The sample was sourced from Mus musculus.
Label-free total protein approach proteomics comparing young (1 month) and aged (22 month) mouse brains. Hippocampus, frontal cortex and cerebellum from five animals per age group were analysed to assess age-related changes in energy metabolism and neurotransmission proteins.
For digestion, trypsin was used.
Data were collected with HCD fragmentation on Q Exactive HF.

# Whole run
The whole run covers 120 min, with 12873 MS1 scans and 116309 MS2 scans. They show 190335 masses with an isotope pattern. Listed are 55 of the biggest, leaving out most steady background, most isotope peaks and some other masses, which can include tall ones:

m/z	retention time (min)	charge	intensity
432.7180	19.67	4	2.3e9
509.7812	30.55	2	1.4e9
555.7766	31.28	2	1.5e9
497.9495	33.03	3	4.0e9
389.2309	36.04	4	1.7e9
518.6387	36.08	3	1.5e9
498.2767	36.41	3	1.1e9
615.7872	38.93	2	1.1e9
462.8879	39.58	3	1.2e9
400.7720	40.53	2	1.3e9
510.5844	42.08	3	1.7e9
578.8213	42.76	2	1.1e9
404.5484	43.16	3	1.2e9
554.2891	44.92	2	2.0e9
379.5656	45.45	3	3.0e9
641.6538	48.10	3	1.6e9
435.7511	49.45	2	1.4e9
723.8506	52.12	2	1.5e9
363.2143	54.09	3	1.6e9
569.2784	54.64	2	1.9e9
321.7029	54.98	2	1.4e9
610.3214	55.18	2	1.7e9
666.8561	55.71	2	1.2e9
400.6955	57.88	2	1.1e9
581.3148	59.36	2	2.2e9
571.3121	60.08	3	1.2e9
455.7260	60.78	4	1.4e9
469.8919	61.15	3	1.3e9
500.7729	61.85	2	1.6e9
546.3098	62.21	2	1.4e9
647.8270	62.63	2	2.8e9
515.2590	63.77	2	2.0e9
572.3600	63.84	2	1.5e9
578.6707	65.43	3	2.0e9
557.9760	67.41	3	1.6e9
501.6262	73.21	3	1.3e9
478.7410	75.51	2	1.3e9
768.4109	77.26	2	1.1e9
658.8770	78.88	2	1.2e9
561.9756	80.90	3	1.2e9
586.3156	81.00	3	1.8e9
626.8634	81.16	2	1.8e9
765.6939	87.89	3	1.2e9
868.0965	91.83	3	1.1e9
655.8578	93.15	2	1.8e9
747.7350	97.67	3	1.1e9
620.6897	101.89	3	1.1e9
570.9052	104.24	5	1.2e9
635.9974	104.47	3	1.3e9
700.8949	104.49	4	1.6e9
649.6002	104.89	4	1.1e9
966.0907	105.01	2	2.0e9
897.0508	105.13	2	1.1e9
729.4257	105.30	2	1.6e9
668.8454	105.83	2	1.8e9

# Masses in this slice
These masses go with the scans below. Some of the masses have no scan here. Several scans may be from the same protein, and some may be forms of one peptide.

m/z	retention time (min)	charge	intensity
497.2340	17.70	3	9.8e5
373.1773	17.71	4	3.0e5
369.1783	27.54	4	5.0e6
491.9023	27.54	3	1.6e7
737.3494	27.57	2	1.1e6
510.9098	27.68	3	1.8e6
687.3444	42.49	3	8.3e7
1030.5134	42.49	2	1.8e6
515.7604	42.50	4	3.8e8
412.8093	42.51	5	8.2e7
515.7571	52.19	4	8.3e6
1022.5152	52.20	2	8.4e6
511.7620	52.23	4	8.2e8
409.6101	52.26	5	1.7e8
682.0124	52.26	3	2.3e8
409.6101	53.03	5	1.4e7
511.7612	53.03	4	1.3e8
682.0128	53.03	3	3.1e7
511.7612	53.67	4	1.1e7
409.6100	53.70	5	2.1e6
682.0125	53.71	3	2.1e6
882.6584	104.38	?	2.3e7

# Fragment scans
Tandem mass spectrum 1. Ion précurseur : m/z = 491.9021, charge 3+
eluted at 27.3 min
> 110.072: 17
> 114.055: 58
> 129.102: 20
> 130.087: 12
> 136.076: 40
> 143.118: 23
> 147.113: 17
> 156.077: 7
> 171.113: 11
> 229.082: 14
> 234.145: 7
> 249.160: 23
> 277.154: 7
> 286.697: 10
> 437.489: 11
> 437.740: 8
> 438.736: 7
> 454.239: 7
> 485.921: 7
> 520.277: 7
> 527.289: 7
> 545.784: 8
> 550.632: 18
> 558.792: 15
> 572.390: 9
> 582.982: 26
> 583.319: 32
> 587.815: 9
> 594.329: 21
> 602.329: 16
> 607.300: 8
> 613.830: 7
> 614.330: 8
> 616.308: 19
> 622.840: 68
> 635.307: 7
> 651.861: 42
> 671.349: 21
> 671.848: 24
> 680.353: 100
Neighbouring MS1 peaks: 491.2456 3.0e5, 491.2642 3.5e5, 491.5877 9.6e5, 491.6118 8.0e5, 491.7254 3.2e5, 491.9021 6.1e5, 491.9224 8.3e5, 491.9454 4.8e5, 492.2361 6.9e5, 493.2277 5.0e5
Assignment: YLATASTMDHARH 65%
Protein: Isoform 4 of Myelin basic protein (Mbp, P04370-4) (or a close relative), if the peptide is right
What each peak is:
> 110.072: 17 = imm H
> 114.055: 58 = n/a
> 129.102: 20 = n/a
> 130.087: 12 = n/a
> 136.076: 40 = imm Y
> 143.118: 23 = n/a
> 147.113: 17 = n/a
> 156.077: 7 = y1
> 171.113: 11 = n/a
> 229.082: 14 = n/a
> 234.145: 7 = n/a
> 249.160: 23 = a2
> 277.154: 7 = b2
> 286.697: 10 = n/a
> 437.489: 11 = n/a
> 437.740: 8 = n/a
> 438.736: 7 = n/a
> 454.239: 7 = n/a
> 485.921: 7 = n/a
> 520.277: 7 = b5
> 527.289: 7 = n/a
> 545.784: 8 = n/a
> 550.632: 18 = n/a
> 558.792: 15 = n/a
> 572.390: 9 = n/a
> 582.982: 26 = n/a
> 583.319: 32 = n/a
> 587.815: 9 = n/a
> 594.329: 21 = n/a
> 602.329: 16 = n/a
> 607.300: 8 = n/a
> 613.830: 7 = n/a
> 614.330: 8 = n/a
> 616.308: 19 = n/a
> 622.840: 68 = n/a
> 635.307: 7 = y5
> 651.861: 42 = n/a
> 671.349: 21 = n/a
> 671.848: 24 = n/a
> 680.353: 100 = n/a

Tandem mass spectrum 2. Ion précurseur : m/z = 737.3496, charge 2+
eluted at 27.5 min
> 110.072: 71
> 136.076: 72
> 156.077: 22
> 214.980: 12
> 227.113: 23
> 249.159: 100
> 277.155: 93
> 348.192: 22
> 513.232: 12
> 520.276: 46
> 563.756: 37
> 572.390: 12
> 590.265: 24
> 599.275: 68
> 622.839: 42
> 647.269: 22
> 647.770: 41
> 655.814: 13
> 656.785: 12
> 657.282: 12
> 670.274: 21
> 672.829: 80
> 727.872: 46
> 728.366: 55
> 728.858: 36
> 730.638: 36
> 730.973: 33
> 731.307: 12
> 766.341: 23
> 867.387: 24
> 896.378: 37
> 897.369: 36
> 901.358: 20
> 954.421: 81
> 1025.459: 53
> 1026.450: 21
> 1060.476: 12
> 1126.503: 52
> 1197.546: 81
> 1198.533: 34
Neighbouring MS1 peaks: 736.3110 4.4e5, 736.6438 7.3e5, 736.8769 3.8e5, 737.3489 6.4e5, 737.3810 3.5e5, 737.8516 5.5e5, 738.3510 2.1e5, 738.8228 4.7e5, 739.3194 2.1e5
Assignment: YLATASTMDHARH 99%
Protein: Isoform 4 of Myelin basic protein (Mbp, P04370-4) (or a close relative)
What each peak is:
> 110.072: 71 = imm H
> 136.076: 72 = imm Y
> 156.077: 22 = y1
> 214.980: 12 = n/a
> 227.113: 23 = n/a
> 249.159: 100 = a2
> 277.155: 93 = b2
> 348.192: 22 = b3
> 513.232: 12 = y9(2+)
> 520.276: 46 = b5
> 563.756: 37 = y10(2+)
> 572.390: 12 = n/a
> 590.265: 24 = y11-18(2+)
> 599.275: 68 = y11(2+)
> 622.839: 42 = n/a
> 647.269: 22 = n/a
> 647.770: 41 = n/a
> 655.814: 13 = y12(2+)
> 656.785: 12 = n/a
> 657.282: 12 = n/a
> 670.274: 21 = n/a
> 672.829: 80 = n/a
> 727.872: 46 = n/a
> 728.366: 55 = n/a
> 728.858: 36 = n/a
> 730.638: 36 = n/a
> 730.973: 33 = n/a
> 731.307: 12 = n/a
> 766.341: 23 = y6
> 867.387: 24 = y7
> 896.378: 37 = n/a
> 897.369: 36 = n/a
> 901.358: 20 = n/a
> 954.421: 81 = b9
> 1025.459: 53 = y9
> 1026.450: 21 = n/a
> 1060.476: 12 = n/a
> 1126.503: 52 = y10
> 1197.546: 81 = y11
> 1198.533: 34 = n/a

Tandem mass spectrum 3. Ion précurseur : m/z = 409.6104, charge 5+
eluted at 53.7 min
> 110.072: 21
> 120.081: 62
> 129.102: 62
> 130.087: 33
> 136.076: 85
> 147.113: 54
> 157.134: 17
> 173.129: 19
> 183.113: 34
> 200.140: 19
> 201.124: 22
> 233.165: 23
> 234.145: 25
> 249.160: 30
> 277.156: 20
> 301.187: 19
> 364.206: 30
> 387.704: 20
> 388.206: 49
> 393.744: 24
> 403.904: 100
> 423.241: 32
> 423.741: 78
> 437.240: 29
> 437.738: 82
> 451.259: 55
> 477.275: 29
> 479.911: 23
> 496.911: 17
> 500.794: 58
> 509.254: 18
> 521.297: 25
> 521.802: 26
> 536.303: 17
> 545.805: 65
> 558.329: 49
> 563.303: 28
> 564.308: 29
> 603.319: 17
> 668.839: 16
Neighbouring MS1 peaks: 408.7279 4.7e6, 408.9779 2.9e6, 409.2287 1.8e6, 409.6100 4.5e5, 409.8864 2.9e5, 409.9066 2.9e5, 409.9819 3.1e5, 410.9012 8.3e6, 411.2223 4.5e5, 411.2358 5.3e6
Assignment: YLATASTMDHARHGFLPR 90%
Protein: Isoform 4 of Myelin basic protein (Mbp, P04370-4) (or a close relative)
What each peak is:
> 110.072: 21 = imm H
> 120.081: 62 = imm F
> 129.102: 62 = n/a
> 130.087: 33 = n/a
> 136.076: 85 = imm Y
> 147.113: 54 = n/a
> 157.134: 17 = n/a
> 173.129: 19 = n/a
> 183.113: 34 = n/a
> 200.140: 19 = n/a
> 201.124: 22 = n/a
> 233.165: 23 = n/a
> 234.145: 25 = n/a
> 249.160: 30 = a2
> 277.156: 20 = b2
> 301.187: 19 = n/a
> 364.206: 30 = y9(3+)
> 387.704: 20 = n/a
> 388.206: 49 = n/a
> 393.744: 24 = n/a
> 403.904: 100 = n/a
> 423.241: 32 = n/a
> 423.741: 78 = n/a
> 437.240: 29 = n/a
> 437.738: 82 = n/a
> 451.259: 55 = n/a
> 477.275: 29 = y8(2+)
> 479.911: 23 = y12(3+)
> 496.911: 17 = n/a
> 500.794: 58 = n/a
> 509.254: 18 = n/a
> 521.297: 25 = n/a
> 521.802: 26 = n/a
> 536.303: 17 = n/a
> 545.805: 65 = y9(2+)
> 558.329: 49 = n/a
> 563.303: 28 = n/a
> 564.308: 29 = n/a
> 603.319: 17 = y10(2+)
> 668.839: 16 = y11(2+)

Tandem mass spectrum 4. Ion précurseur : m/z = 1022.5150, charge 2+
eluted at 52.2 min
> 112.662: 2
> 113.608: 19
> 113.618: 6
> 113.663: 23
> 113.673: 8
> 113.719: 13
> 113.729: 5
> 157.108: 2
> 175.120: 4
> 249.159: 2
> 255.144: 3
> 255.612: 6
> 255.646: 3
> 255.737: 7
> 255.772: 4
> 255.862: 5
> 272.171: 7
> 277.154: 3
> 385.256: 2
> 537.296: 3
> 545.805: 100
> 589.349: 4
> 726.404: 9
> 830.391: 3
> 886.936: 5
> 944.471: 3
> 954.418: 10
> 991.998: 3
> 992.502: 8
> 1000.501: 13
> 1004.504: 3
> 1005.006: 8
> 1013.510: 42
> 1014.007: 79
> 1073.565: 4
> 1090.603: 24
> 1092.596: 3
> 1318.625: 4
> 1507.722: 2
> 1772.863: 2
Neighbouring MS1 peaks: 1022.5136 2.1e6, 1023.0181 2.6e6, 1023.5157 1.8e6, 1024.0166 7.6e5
Against scan 2, this peptide measures about 570.33 Da heavier. Shared peaks include that scan's b2 and b9. Shifted by that mass: that scan's y1 to 726.404 (y6 here).
Assignment: YLATASTMDHARHGFLPR 90%
Protein: Isoform 4 of Myelin basic protein (Mbp, P04370-4) (or a close relative)
What each peak is:
> 112.662: 2 = n/a
> 113.608: 19 = n/a
> 113.618: 6 = n/a
> 113.663: 23 = n/a
> 113.673: 8 = n/a
> 113.719: 13 = n/a
> 113.729: 5 = n/a
> 157.108: 2 = y1-18
> 175.120: 4 = y1
> 249.159: 2 = a2
> 255.144: 3 = y2-17
> 255.612: 6 = n/a
> 255.646: 3 = n/a
> 255.737: 7 = n/a
> 255.772: 4 = n/a
> 255.862: 5 = n/a
> 272.171: 7 = y2
> 277.154: 3 = b2
> 385.256: 2 = y3
> 537.296: 3 = y9-17(2+)
> 545.805: 100 = y9(2+)
> 589.349: 4 = y5
> 726.404: 9 = y6
> 830.391: 3 = b15(2+)
> 886.936: 5 = b16(2+)
> 944.471: 3 = n/a
> 954.418: 10 = b9
> 991.998: 3 = n/a
> 992.502: 8 = n/a
> 1000.501: 13 = n/a
> 1004.504: 3 = n/a
> 1005.006: 8 = n/a
> 1013.510: 42 = p-18(2+)
> 1014.007: 79 = p-17(2+)
> 1073.565: 4 = y9-17
> 1090.603: 24 = y9
> 1092.596: 3 = n/a
> 1318.625: 4 = b12
> 1507.722: 2 = y13-17
> 1772.863: 2 = b16

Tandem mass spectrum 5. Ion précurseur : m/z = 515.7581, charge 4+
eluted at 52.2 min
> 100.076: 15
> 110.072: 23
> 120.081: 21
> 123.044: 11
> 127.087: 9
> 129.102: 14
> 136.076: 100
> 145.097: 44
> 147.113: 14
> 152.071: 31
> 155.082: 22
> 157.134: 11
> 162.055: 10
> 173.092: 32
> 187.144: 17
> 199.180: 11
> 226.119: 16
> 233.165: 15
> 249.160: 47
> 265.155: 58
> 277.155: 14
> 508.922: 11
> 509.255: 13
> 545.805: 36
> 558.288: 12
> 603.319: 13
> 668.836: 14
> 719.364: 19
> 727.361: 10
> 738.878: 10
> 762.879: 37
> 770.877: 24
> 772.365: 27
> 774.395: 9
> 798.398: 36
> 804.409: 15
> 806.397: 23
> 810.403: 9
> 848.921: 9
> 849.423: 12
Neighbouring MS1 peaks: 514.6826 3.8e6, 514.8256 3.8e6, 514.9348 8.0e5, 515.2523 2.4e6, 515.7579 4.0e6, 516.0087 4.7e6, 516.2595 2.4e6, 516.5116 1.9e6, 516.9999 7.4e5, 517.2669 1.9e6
Against scan 3, this peptide measures about 15.99 Da heavier. Recurring here: scan 3's b2, y9(2+) and y10(2+).
Assignment: YLATASTM[Oxidation]DHARHGFLPR 90%
Protein: Isoform 4 of Myelin basic protein (Mbp, P04370-4) (or a close relative)
What each peak is:
> 100.076: 15 = n/a
> 110.072: 23 = imm H
> 120.081: 21 = imm F
> 123.044: 11 = n/a
> 127.087: 9 = n/a
> 129.102: 14 = n/a
> 136.076: 100 = imm Y
> 145.097: 44 = n/a
> 147.113: 14 = n/a
> 152.071: 31 = n/a
> 155.082: 22 = n/a
> 157.134: 11 = n/a
> 162.055: 10 = n/a
> 173.092: 32 = n/a
> 187.144: 17 = n/a
> 199.180: 11 = n/a
> 226.119: 16 = n/a
> 233.165: 15 = n/a
> 249.160: 47 = a2
> 265.155: 58 = n/a
> 277.155: 14 = b2
> 508.922: 11 = n/a
> 509.255: 13 = n/a
> 545.805: 36 = y9(2+)
> 558.288: 12 = n/a
> 603.319: 13 = y10(2+)
> 668.836: 14 = n/a
> 719.364: 19 = n/a
> 727.361: 10 = y12(2+)
> 738.878: 10 = y13-64(2+)
> 762.879: 37 = n/a
> 770.877: 24 = y13(2+)
> 772.365: 27 = n/a
> 774.395: 9 = y14-64(2+)
> 798.398: 36 = n/a
> 804.409: 15 = n/a
> 806.397: 23 = y14(2+)
> 810.403: 9 = n/a
> 848.921: 9 = n/a
> 849.423: 12 = n/a

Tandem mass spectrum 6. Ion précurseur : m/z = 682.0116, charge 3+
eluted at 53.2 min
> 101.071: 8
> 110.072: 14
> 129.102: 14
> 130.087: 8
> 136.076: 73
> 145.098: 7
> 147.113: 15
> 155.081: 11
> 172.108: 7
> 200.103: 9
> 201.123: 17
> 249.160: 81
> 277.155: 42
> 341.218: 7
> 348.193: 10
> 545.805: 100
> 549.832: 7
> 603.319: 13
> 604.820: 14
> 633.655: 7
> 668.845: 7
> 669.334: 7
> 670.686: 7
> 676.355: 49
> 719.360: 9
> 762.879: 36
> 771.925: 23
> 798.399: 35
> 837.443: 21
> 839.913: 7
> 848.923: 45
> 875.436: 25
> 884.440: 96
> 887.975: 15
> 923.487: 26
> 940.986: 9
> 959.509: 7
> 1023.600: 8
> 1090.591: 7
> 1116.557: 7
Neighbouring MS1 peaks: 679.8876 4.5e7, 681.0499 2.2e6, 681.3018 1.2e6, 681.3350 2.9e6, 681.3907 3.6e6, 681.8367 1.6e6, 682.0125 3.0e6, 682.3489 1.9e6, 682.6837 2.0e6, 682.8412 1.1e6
Same neutral mass as scan 4, at another charge. Recurring here: that scan's b2, y9 and y9(2+).
Assignment: YLATASTMDHARHGFLPR 99%
Protein: Isoform 4 of Myelin basic protein (Mbp, P04370-4) (or a close relative)
What each peak is:
> 101.071: 8 = n/a
> 110.072: 14 = imm H
> 129.102: 14 = n/a
> 130.087: 8 = n/a
> 136.076: 73 = imm Y
> 145.098: 7 = n/a
> 147.113: 15 = n/a
> 155.081: 11 = n/a
> 172.108: 7 = n/a
> 200.103: 9 = n/a
> 201.123: 17 = n/a
> 249.160: 81 = a2
> 277.155: 42 = b2
> 341.218: 7 = n/a
> 348.193: 10 = b3
> 545.805: 100 = y9(2+)
> 549.832: 7 = n/a
> 603.319: 13 = y10(2+)
> 604.820: 14 = n/a
> 633.655: 7 = n/a
> 668.845: 7 = y11(2+)
> 669.334: 7 = n/a
> 670.686: 7 = n/a
> 676.355: 49 = n/a
> 719.360: 9 = y12(2+)
> 762.879: 36 = y13(2+)
> 771.925: 23 = n/a
> 798.399: 35 = y14(2+)
> 837.443: 21 = n/a
> 839.913: 7 = y15-18(2+)
> 848.923: 45 = y15(2+)
> 875.436: 25 = y16-18(2+)
> 884.440: 96 = y16(2+)
> 887.975: 15 = n/a
> 923.487: 26 = n/a
> 940.986: 9 = y17(2+)
> 959.509: 7 = n/a
> 1023.600: 8 = n/a
> 1090.591: 7 = y9
> 1116.557: 7 = n/a

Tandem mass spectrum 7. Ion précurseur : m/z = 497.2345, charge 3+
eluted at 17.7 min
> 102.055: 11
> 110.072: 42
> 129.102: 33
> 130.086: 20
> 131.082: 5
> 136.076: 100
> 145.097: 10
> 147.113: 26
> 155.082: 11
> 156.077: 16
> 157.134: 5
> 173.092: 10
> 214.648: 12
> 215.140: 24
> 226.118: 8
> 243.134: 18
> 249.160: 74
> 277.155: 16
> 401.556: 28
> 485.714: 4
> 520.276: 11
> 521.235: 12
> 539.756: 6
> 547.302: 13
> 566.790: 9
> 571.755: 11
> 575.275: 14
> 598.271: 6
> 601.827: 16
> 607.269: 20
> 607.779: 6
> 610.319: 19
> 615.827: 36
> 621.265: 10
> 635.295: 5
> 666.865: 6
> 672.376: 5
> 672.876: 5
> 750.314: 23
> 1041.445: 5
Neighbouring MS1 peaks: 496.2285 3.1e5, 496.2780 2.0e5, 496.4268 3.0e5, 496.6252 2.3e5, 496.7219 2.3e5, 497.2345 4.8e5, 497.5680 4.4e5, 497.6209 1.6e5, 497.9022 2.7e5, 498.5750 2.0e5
Against scan 2, the neutral mass is about 16.00 Da heavier. Shared peaks include that scan's b2, b5 and y1. Moved by the same mass, divided by the ion's charge: that scan's y9 to 1041.445, y9(2+) to 521.235, y10(2+) to 571.755, y11(2+) to 607.269.
Assignment: YLATASTM[Oxidation]DHARH 99%
Protein: Isoform 4 of Myelin basic protein (Mbp, P04370-4) (or a close relative)
What each peak is:
> 102.055: 11 = n/a
> 110.072: 42 = imm H
> 129.102: 33 = n/a
> 130.086: 20 = n/a
> 131.082: 5 = n/a
> 136.076: 100 = imm Y
> 145.097: 10 = int. AT-28
> 147.113: 26 = n/a
> 155.082: 11 = int. AT-18
> 156.077: 16 = y1
> 157.134: 5 = n/a
> 173.092: 10 = int. AT
> 214.648: 12 = n/a
> 215.140: 24 = n/a
> 226.118: 8 = n/a
> 243.134: 18 = n/a
> 249.160: 74 = a2
> 277.155: 16 = b2
> 401.556: 28 = n/a
> 485.714: 4 = y8(2+)
> 520.276: 11 = b5
> 521.235: 12 = y9(2+)
> 539.756: 6 = y10-64(2+)
> 547.302: 13 = n/a
> 566.790: 9 = n/a
> 571.755: 11 = y10(2+)
> 575.275: 14 = y11-64(2+)
> 598.271: 6 = y11-18(2+)
> 601.827: 16 = n/a
> 607.269: 20 = y11(2+)
> 607.779: 6 = n/a
> 610.319: 19 = n/a
> 615.827: 36 = n/a
> 621.265: 10 = n/a
> 635.295: 5 = y5
> 666.865: 6 = n/a
> 672.376: 5 = n/a
> 672.876: 5 = n/a
> 750.314: 23 = n/a
> 1041.445: 5 = y9

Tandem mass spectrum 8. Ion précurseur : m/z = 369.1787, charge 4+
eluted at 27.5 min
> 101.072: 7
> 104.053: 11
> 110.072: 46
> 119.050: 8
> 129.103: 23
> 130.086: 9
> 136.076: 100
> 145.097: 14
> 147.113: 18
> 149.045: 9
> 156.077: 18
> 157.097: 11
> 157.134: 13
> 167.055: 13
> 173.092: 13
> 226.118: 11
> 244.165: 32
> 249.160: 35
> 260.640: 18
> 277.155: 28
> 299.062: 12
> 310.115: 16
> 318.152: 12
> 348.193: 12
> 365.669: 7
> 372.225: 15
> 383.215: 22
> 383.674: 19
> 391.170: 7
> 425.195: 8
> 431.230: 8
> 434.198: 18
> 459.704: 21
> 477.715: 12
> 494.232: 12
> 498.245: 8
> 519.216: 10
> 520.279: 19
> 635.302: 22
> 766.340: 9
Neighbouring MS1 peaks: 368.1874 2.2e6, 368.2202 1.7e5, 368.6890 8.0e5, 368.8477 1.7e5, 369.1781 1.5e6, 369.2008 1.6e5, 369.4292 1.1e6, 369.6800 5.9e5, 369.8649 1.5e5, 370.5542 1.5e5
The same neutral mass as scan 2, in a different charge state and at about the same time. The peaks in common include that scan's b2, b3, b5, y1 and y6.
Assignment: YLATASTMDHARH 99%
Protein: Isoform 4 of Myelin basic protein (Mbp, P04370-4) (or a close relative)
What each peak is:
> 101.072: 7 = n/a
> 104.053: 11 = imm M
> 110.072: 46 = imm H
> 119.050: 8 = n/a
> 129.103: 23 = n/a
> 130.086: 9 = n/a
> 136.076: 100 = imm Y
> 145.097: 14 = int. AT-28
> 147.113: 18 = n/a
> 149.045: 9 = n/a
> 156.077: 18 = y1
> 157.097: 11 = n/a
> 157.134: 13 = n/a
> 167.055: 13 = n/a
> 173.092: 13 = int. AT
> 226.118: 11 = n/a
> 244.165: 32 = n/a
> 249.160: 35 = a2
> 260.640: 18 = y4(2+)
> 277.155: 28 = b2
> 299.062: 12 = n/a
> 310.115: 16 = n/a
> 318.152: 12 = y5(2+)
> 348.193: 12 = b3
> 365.669: 7 = n/a
> 372.225: 15 = n/a
> 383.215: 22 = y3
> 383.674: 19 = y6(2+)
> 391.170: 7 = n/a
> 425.195: 8 = y7-18(2+)
> 431.230: 8 = b4-18
> 434.198: 18 = y7(2+)
> 459.704: 21 = n/a
> 477.715: 12 = y8(2+)
> 494.232: 12 = n/a
> 498.245: 8 = n/a
> 519.216: 10 = n/a
> 520.279: 19 = b5
> 635.302: 22 = y5
> 766.340: 9 = y6

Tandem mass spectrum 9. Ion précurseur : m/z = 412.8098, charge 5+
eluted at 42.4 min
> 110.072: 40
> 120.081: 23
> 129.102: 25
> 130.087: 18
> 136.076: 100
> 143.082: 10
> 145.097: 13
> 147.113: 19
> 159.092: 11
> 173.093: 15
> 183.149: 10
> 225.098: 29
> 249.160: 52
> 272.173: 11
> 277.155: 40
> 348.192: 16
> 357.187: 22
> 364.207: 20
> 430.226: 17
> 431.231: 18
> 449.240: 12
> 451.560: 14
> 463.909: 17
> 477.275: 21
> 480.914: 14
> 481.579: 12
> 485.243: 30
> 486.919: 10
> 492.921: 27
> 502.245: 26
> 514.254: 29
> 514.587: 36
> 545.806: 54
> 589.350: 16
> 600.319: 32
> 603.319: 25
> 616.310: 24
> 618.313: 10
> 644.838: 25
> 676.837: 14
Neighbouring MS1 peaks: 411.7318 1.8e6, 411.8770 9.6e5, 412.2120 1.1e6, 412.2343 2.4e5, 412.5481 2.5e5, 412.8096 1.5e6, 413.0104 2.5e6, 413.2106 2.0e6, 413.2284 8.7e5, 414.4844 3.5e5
The same neutral mass as scan 5, in a different charge state, but 10 min earlier. Recurring here: scan 5's b2, y9(2+) and y10(2+).
Assignment: YLATASTM[Oxidation]DHARHGFLPR 99%
Protein: Isoform 4 of Myelin basic protein (Mbp, P04370-4) (or a close relative)
What each peak is:
> 110.072: 40 = imm H
> 120.081: 23 = imm F
> 129.102: 25 = n/a
> 130.087: 18 = n/a
> 136.076: 100 = imm Y
> 143.082: 10 = n/a
> 145.097: 13 = int. AT-28
> 147.113: 19 = n/a
> 159.092: 11 = n/a
> 173.093: 15 = int. AT
> 183.149: 10 = n/a
> 225.098: 29 = n/a
> 249.160: 52 = a2
> 272.173: 11 = y2
> 277.155: 40 = b2
> 348.192: 16 = b3
> 357.187: 22 = n/a
> 364.207: 20 = y9(3+)
> 430.226: 17 = n/a
> 431.231: 18 = b4-18
> 449.240: 12 = b4
> 451.560: 14 = y11(3+)
> 463.909: 17 = n/a
> 477.275: 21 = y8(2+)
> 480.914: 14 = n/a
> 481.579: 12 = n/a
> 485.243: 30 = y12(3+)
> 486.919: 10 = n/a
> 492.921: 27 = n/a
> 502.245: 26 = n/a
> 514.254: 29 = y13(3+)
> 514.587: 36 = y13(3+) M+1
> 545.806: 54 = y9(2+)
> 589.350: 16 = y5
> 600.319: 32 = n/a
> 603.319: 25 = y10(2+)
> 616.310: 24 = n/a
> 618.313: 10 = n/a
> 644.838: 25 = y11-64(2+)
> 676.837: 14 = y11(2+)

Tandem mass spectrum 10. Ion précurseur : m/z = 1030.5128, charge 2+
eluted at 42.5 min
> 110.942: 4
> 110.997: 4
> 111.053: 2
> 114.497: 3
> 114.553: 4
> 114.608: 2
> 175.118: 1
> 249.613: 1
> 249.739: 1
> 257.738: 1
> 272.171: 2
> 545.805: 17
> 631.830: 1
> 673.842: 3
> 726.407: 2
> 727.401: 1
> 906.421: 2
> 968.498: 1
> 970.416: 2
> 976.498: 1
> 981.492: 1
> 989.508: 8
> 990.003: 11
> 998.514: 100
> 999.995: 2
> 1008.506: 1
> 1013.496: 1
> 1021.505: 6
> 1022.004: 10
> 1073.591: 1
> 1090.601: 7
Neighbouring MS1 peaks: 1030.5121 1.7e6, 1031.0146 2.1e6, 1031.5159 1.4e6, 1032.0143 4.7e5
Compared with scan 4, the neutral mass is about 16.00 Da heavier. Recurring here: that scan's y1, y2, y6, y9 and y9(2+). Shifted by that mass: scan 4's b9 to 970.416.
Assignment: YLATASTM[Oxidation]DHARHGFLPR 60%
Protein: Isoform 4 of Myelin basic protein (Mbp, P04370-4) (or a close relative), if the peptide is right
What each peak is:
> 110.942: 4 = n/a
> 110.997: 4 = n/a
> 111.053: 2 = n/a
> 114.497: 3 = n/a
> 114.553: 4 = n/a
> 114.608: 2 = n/a
> 175.118: 1 = y1
> 249.613: 1 = n/a
> 249.739: 1 = n/a
> 257.738: 1 = n/a
> 272.171: 2 = y2
> 545.805: 17 = y9(2+)
> 631.830: 1 = n/a
> 673.842: 3 = n/a
> 726.407: 2 = y6
> 727.401: 1 = n/a
> 906.421: 2 = b9-64
> 968.498: 1 = n/a
> 970.416: 2 = b9
> 976.498: 1 = n/a
> 981.492: 1 = n/a
> 989.508: 8 = n/a
> 990.003: 11 = n/a
> 998.514: 100 = p-64(2+)
> 999.995: 2 = n/a
> 1008.506: 1 = n/a
> 1013.496: 1 = n/a
> 1021.505: 6 = p-18(2+)
> 1022.004: 10 = p-17(2+)
> 1073.591: 1 = n/a
> 1090.601: 7 = y9

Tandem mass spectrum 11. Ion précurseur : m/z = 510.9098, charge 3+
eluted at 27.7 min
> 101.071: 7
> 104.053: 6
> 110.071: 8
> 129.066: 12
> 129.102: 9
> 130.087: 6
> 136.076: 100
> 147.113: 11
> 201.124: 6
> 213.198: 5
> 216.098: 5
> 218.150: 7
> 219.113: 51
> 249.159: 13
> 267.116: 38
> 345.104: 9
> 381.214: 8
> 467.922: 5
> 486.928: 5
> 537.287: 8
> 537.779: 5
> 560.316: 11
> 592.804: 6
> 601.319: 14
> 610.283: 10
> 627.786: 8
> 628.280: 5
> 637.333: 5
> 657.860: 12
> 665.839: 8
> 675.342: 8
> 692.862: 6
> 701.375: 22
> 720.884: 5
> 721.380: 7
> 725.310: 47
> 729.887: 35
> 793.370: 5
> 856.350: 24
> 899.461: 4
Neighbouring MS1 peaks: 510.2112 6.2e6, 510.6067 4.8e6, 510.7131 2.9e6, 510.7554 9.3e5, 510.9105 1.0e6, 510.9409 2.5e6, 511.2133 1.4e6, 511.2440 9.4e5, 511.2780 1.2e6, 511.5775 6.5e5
Assignment: YLATASTMDHARHG 55% or SRDHNSSSNNREK 5%
Another sequence also explains some of the peaks.
Protein: Isoform 4 of Myelin basic protein (Mbp, P04370-4) (or a close relative), if the peptide is right
What each peak is (top candidate):
> 101.071: 7 = n/a
> 104.053: 6 = imm M
> 110.071: 8 = imm H
> 129.066: 12 = n/a
> 129.102: 9 = n/a
> 130.087: 6 = n/a
> 136.076: 100 = imm Y
> 147.113: 11 = n/a
> 201.124: 6 = n/a
> 213.198: 5 = n/a
> 216.098: 5 = n/a
> 218.150: 7 = n/a
> 219.113: 51 = n/a
> 249.159: 13 = a2
> 267.116: 38 = n/a
> 345.104: 9 = n/a
> 381.214: 8 = n/a
> 467.922: 5 = n/a
> 486.928: 5 = n/a
> 537.287: 8 = n/a
> 537.779: 5 = n/a
> 560.316: 11 = n/a
> 592.804: 6 = n/a
> 601.319: 14 = n/a
> 610.283: 10 = n/a
> 627.786: 8 = y12(2+)
> 628.280: 5 = n/a
> 637.333: 5 = n/a
> 657.860: 12 = n/a
> 665.839: 8 = n/a
> 675.342: 8 = n/a
> 692.862: 6 = n/a
> 701.375: 22 = n/a
> 720.884: 5 = n/a
> 721.380: 7 = n/a
> 725.310: 47 = n/a
> 729.887: 35 = n/a
> 793.370: 5 = n/a
> 856.350: 24 = n/a
> 899.461: 4 = n/a

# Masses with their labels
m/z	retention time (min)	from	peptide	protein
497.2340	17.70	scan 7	YLATASTM[Oxidation]DHARH	Mbp (or a close relative)
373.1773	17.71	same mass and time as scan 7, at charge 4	YLATASTM[Oxidation]DHARH	Mbp (or a close relative)
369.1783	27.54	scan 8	YLATASTMDHARH	Mbp (or a close relative)
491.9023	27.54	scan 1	YLATASTMDHARH (uncertain)	Mbp (or a close relative), if the peptide is right
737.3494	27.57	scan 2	YLATASTMDHARH	Mbp (or a close relative)
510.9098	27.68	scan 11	YLATASTMDHARHG (uncertain)	Mbp (or a close relative), if the peptide is right
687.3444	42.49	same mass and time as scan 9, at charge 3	YLATASTM[Oxidation]DHARHGFLPR	Mbp (or a close relative)
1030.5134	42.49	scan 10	YLATASTM[Oxidation]DHARHGFLPR (uncertain)	Mbp (or a close relative), if the peptide is right
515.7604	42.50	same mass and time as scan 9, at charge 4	YLATASTM[Oxidation]DHARHGFLPR	Mbp (or a close relative)
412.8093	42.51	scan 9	YLATASTM[Oxidation]DHARHGFLPR	Mbp (or a close relative)
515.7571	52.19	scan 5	YLATASTM[Oxidation]DHARHGFLPR	Mbp (or a close relative)
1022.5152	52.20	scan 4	YLATASTMDHARHGFLPR	Mbp (or a close relative)
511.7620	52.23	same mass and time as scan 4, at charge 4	YLATASTMDHARHGFLPR	Mbp (or a close relative)
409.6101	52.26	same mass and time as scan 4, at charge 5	YLATASTMDHARHGFLPR	Mbp (or a close relative)
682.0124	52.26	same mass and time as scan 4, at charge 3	YLATASTMDHARHGFLPR	Mbp (or a close relative)
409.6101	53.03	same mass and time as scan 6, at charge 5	YLATASTMDHARHGFLPR	Mbp (or a close relative)
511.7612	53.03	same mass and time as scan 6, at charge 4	YLATASTMDHARHGFLPR	Mbp (or a close relative)
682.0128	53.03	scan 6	YLATASTMDHARHGFLPR	Mbp (or a close relative)
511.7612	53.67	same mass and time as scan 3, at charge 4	YLATASTMDHARHGFLPR	Mbp (or a close relative)
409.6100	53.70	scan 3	YLATASTMDHARHGFLPR	Mbp (or a close relative)
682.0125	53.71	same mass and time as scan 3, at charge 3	YLATASTMDHARHGFLPR	Mbp (or a close relative)
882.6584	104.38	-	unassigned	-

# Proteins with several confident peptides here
- Scans 2, 3, 4, 5, 6, 7, 8 and 9: 2 peptides of Isoform 4 of Myelin basic protein (Mbp, P04370-4). These scans cover residues 13-30 of its 195 residues. Each could also come from a close relative. Scans 1, 10 and 11 may belong here too.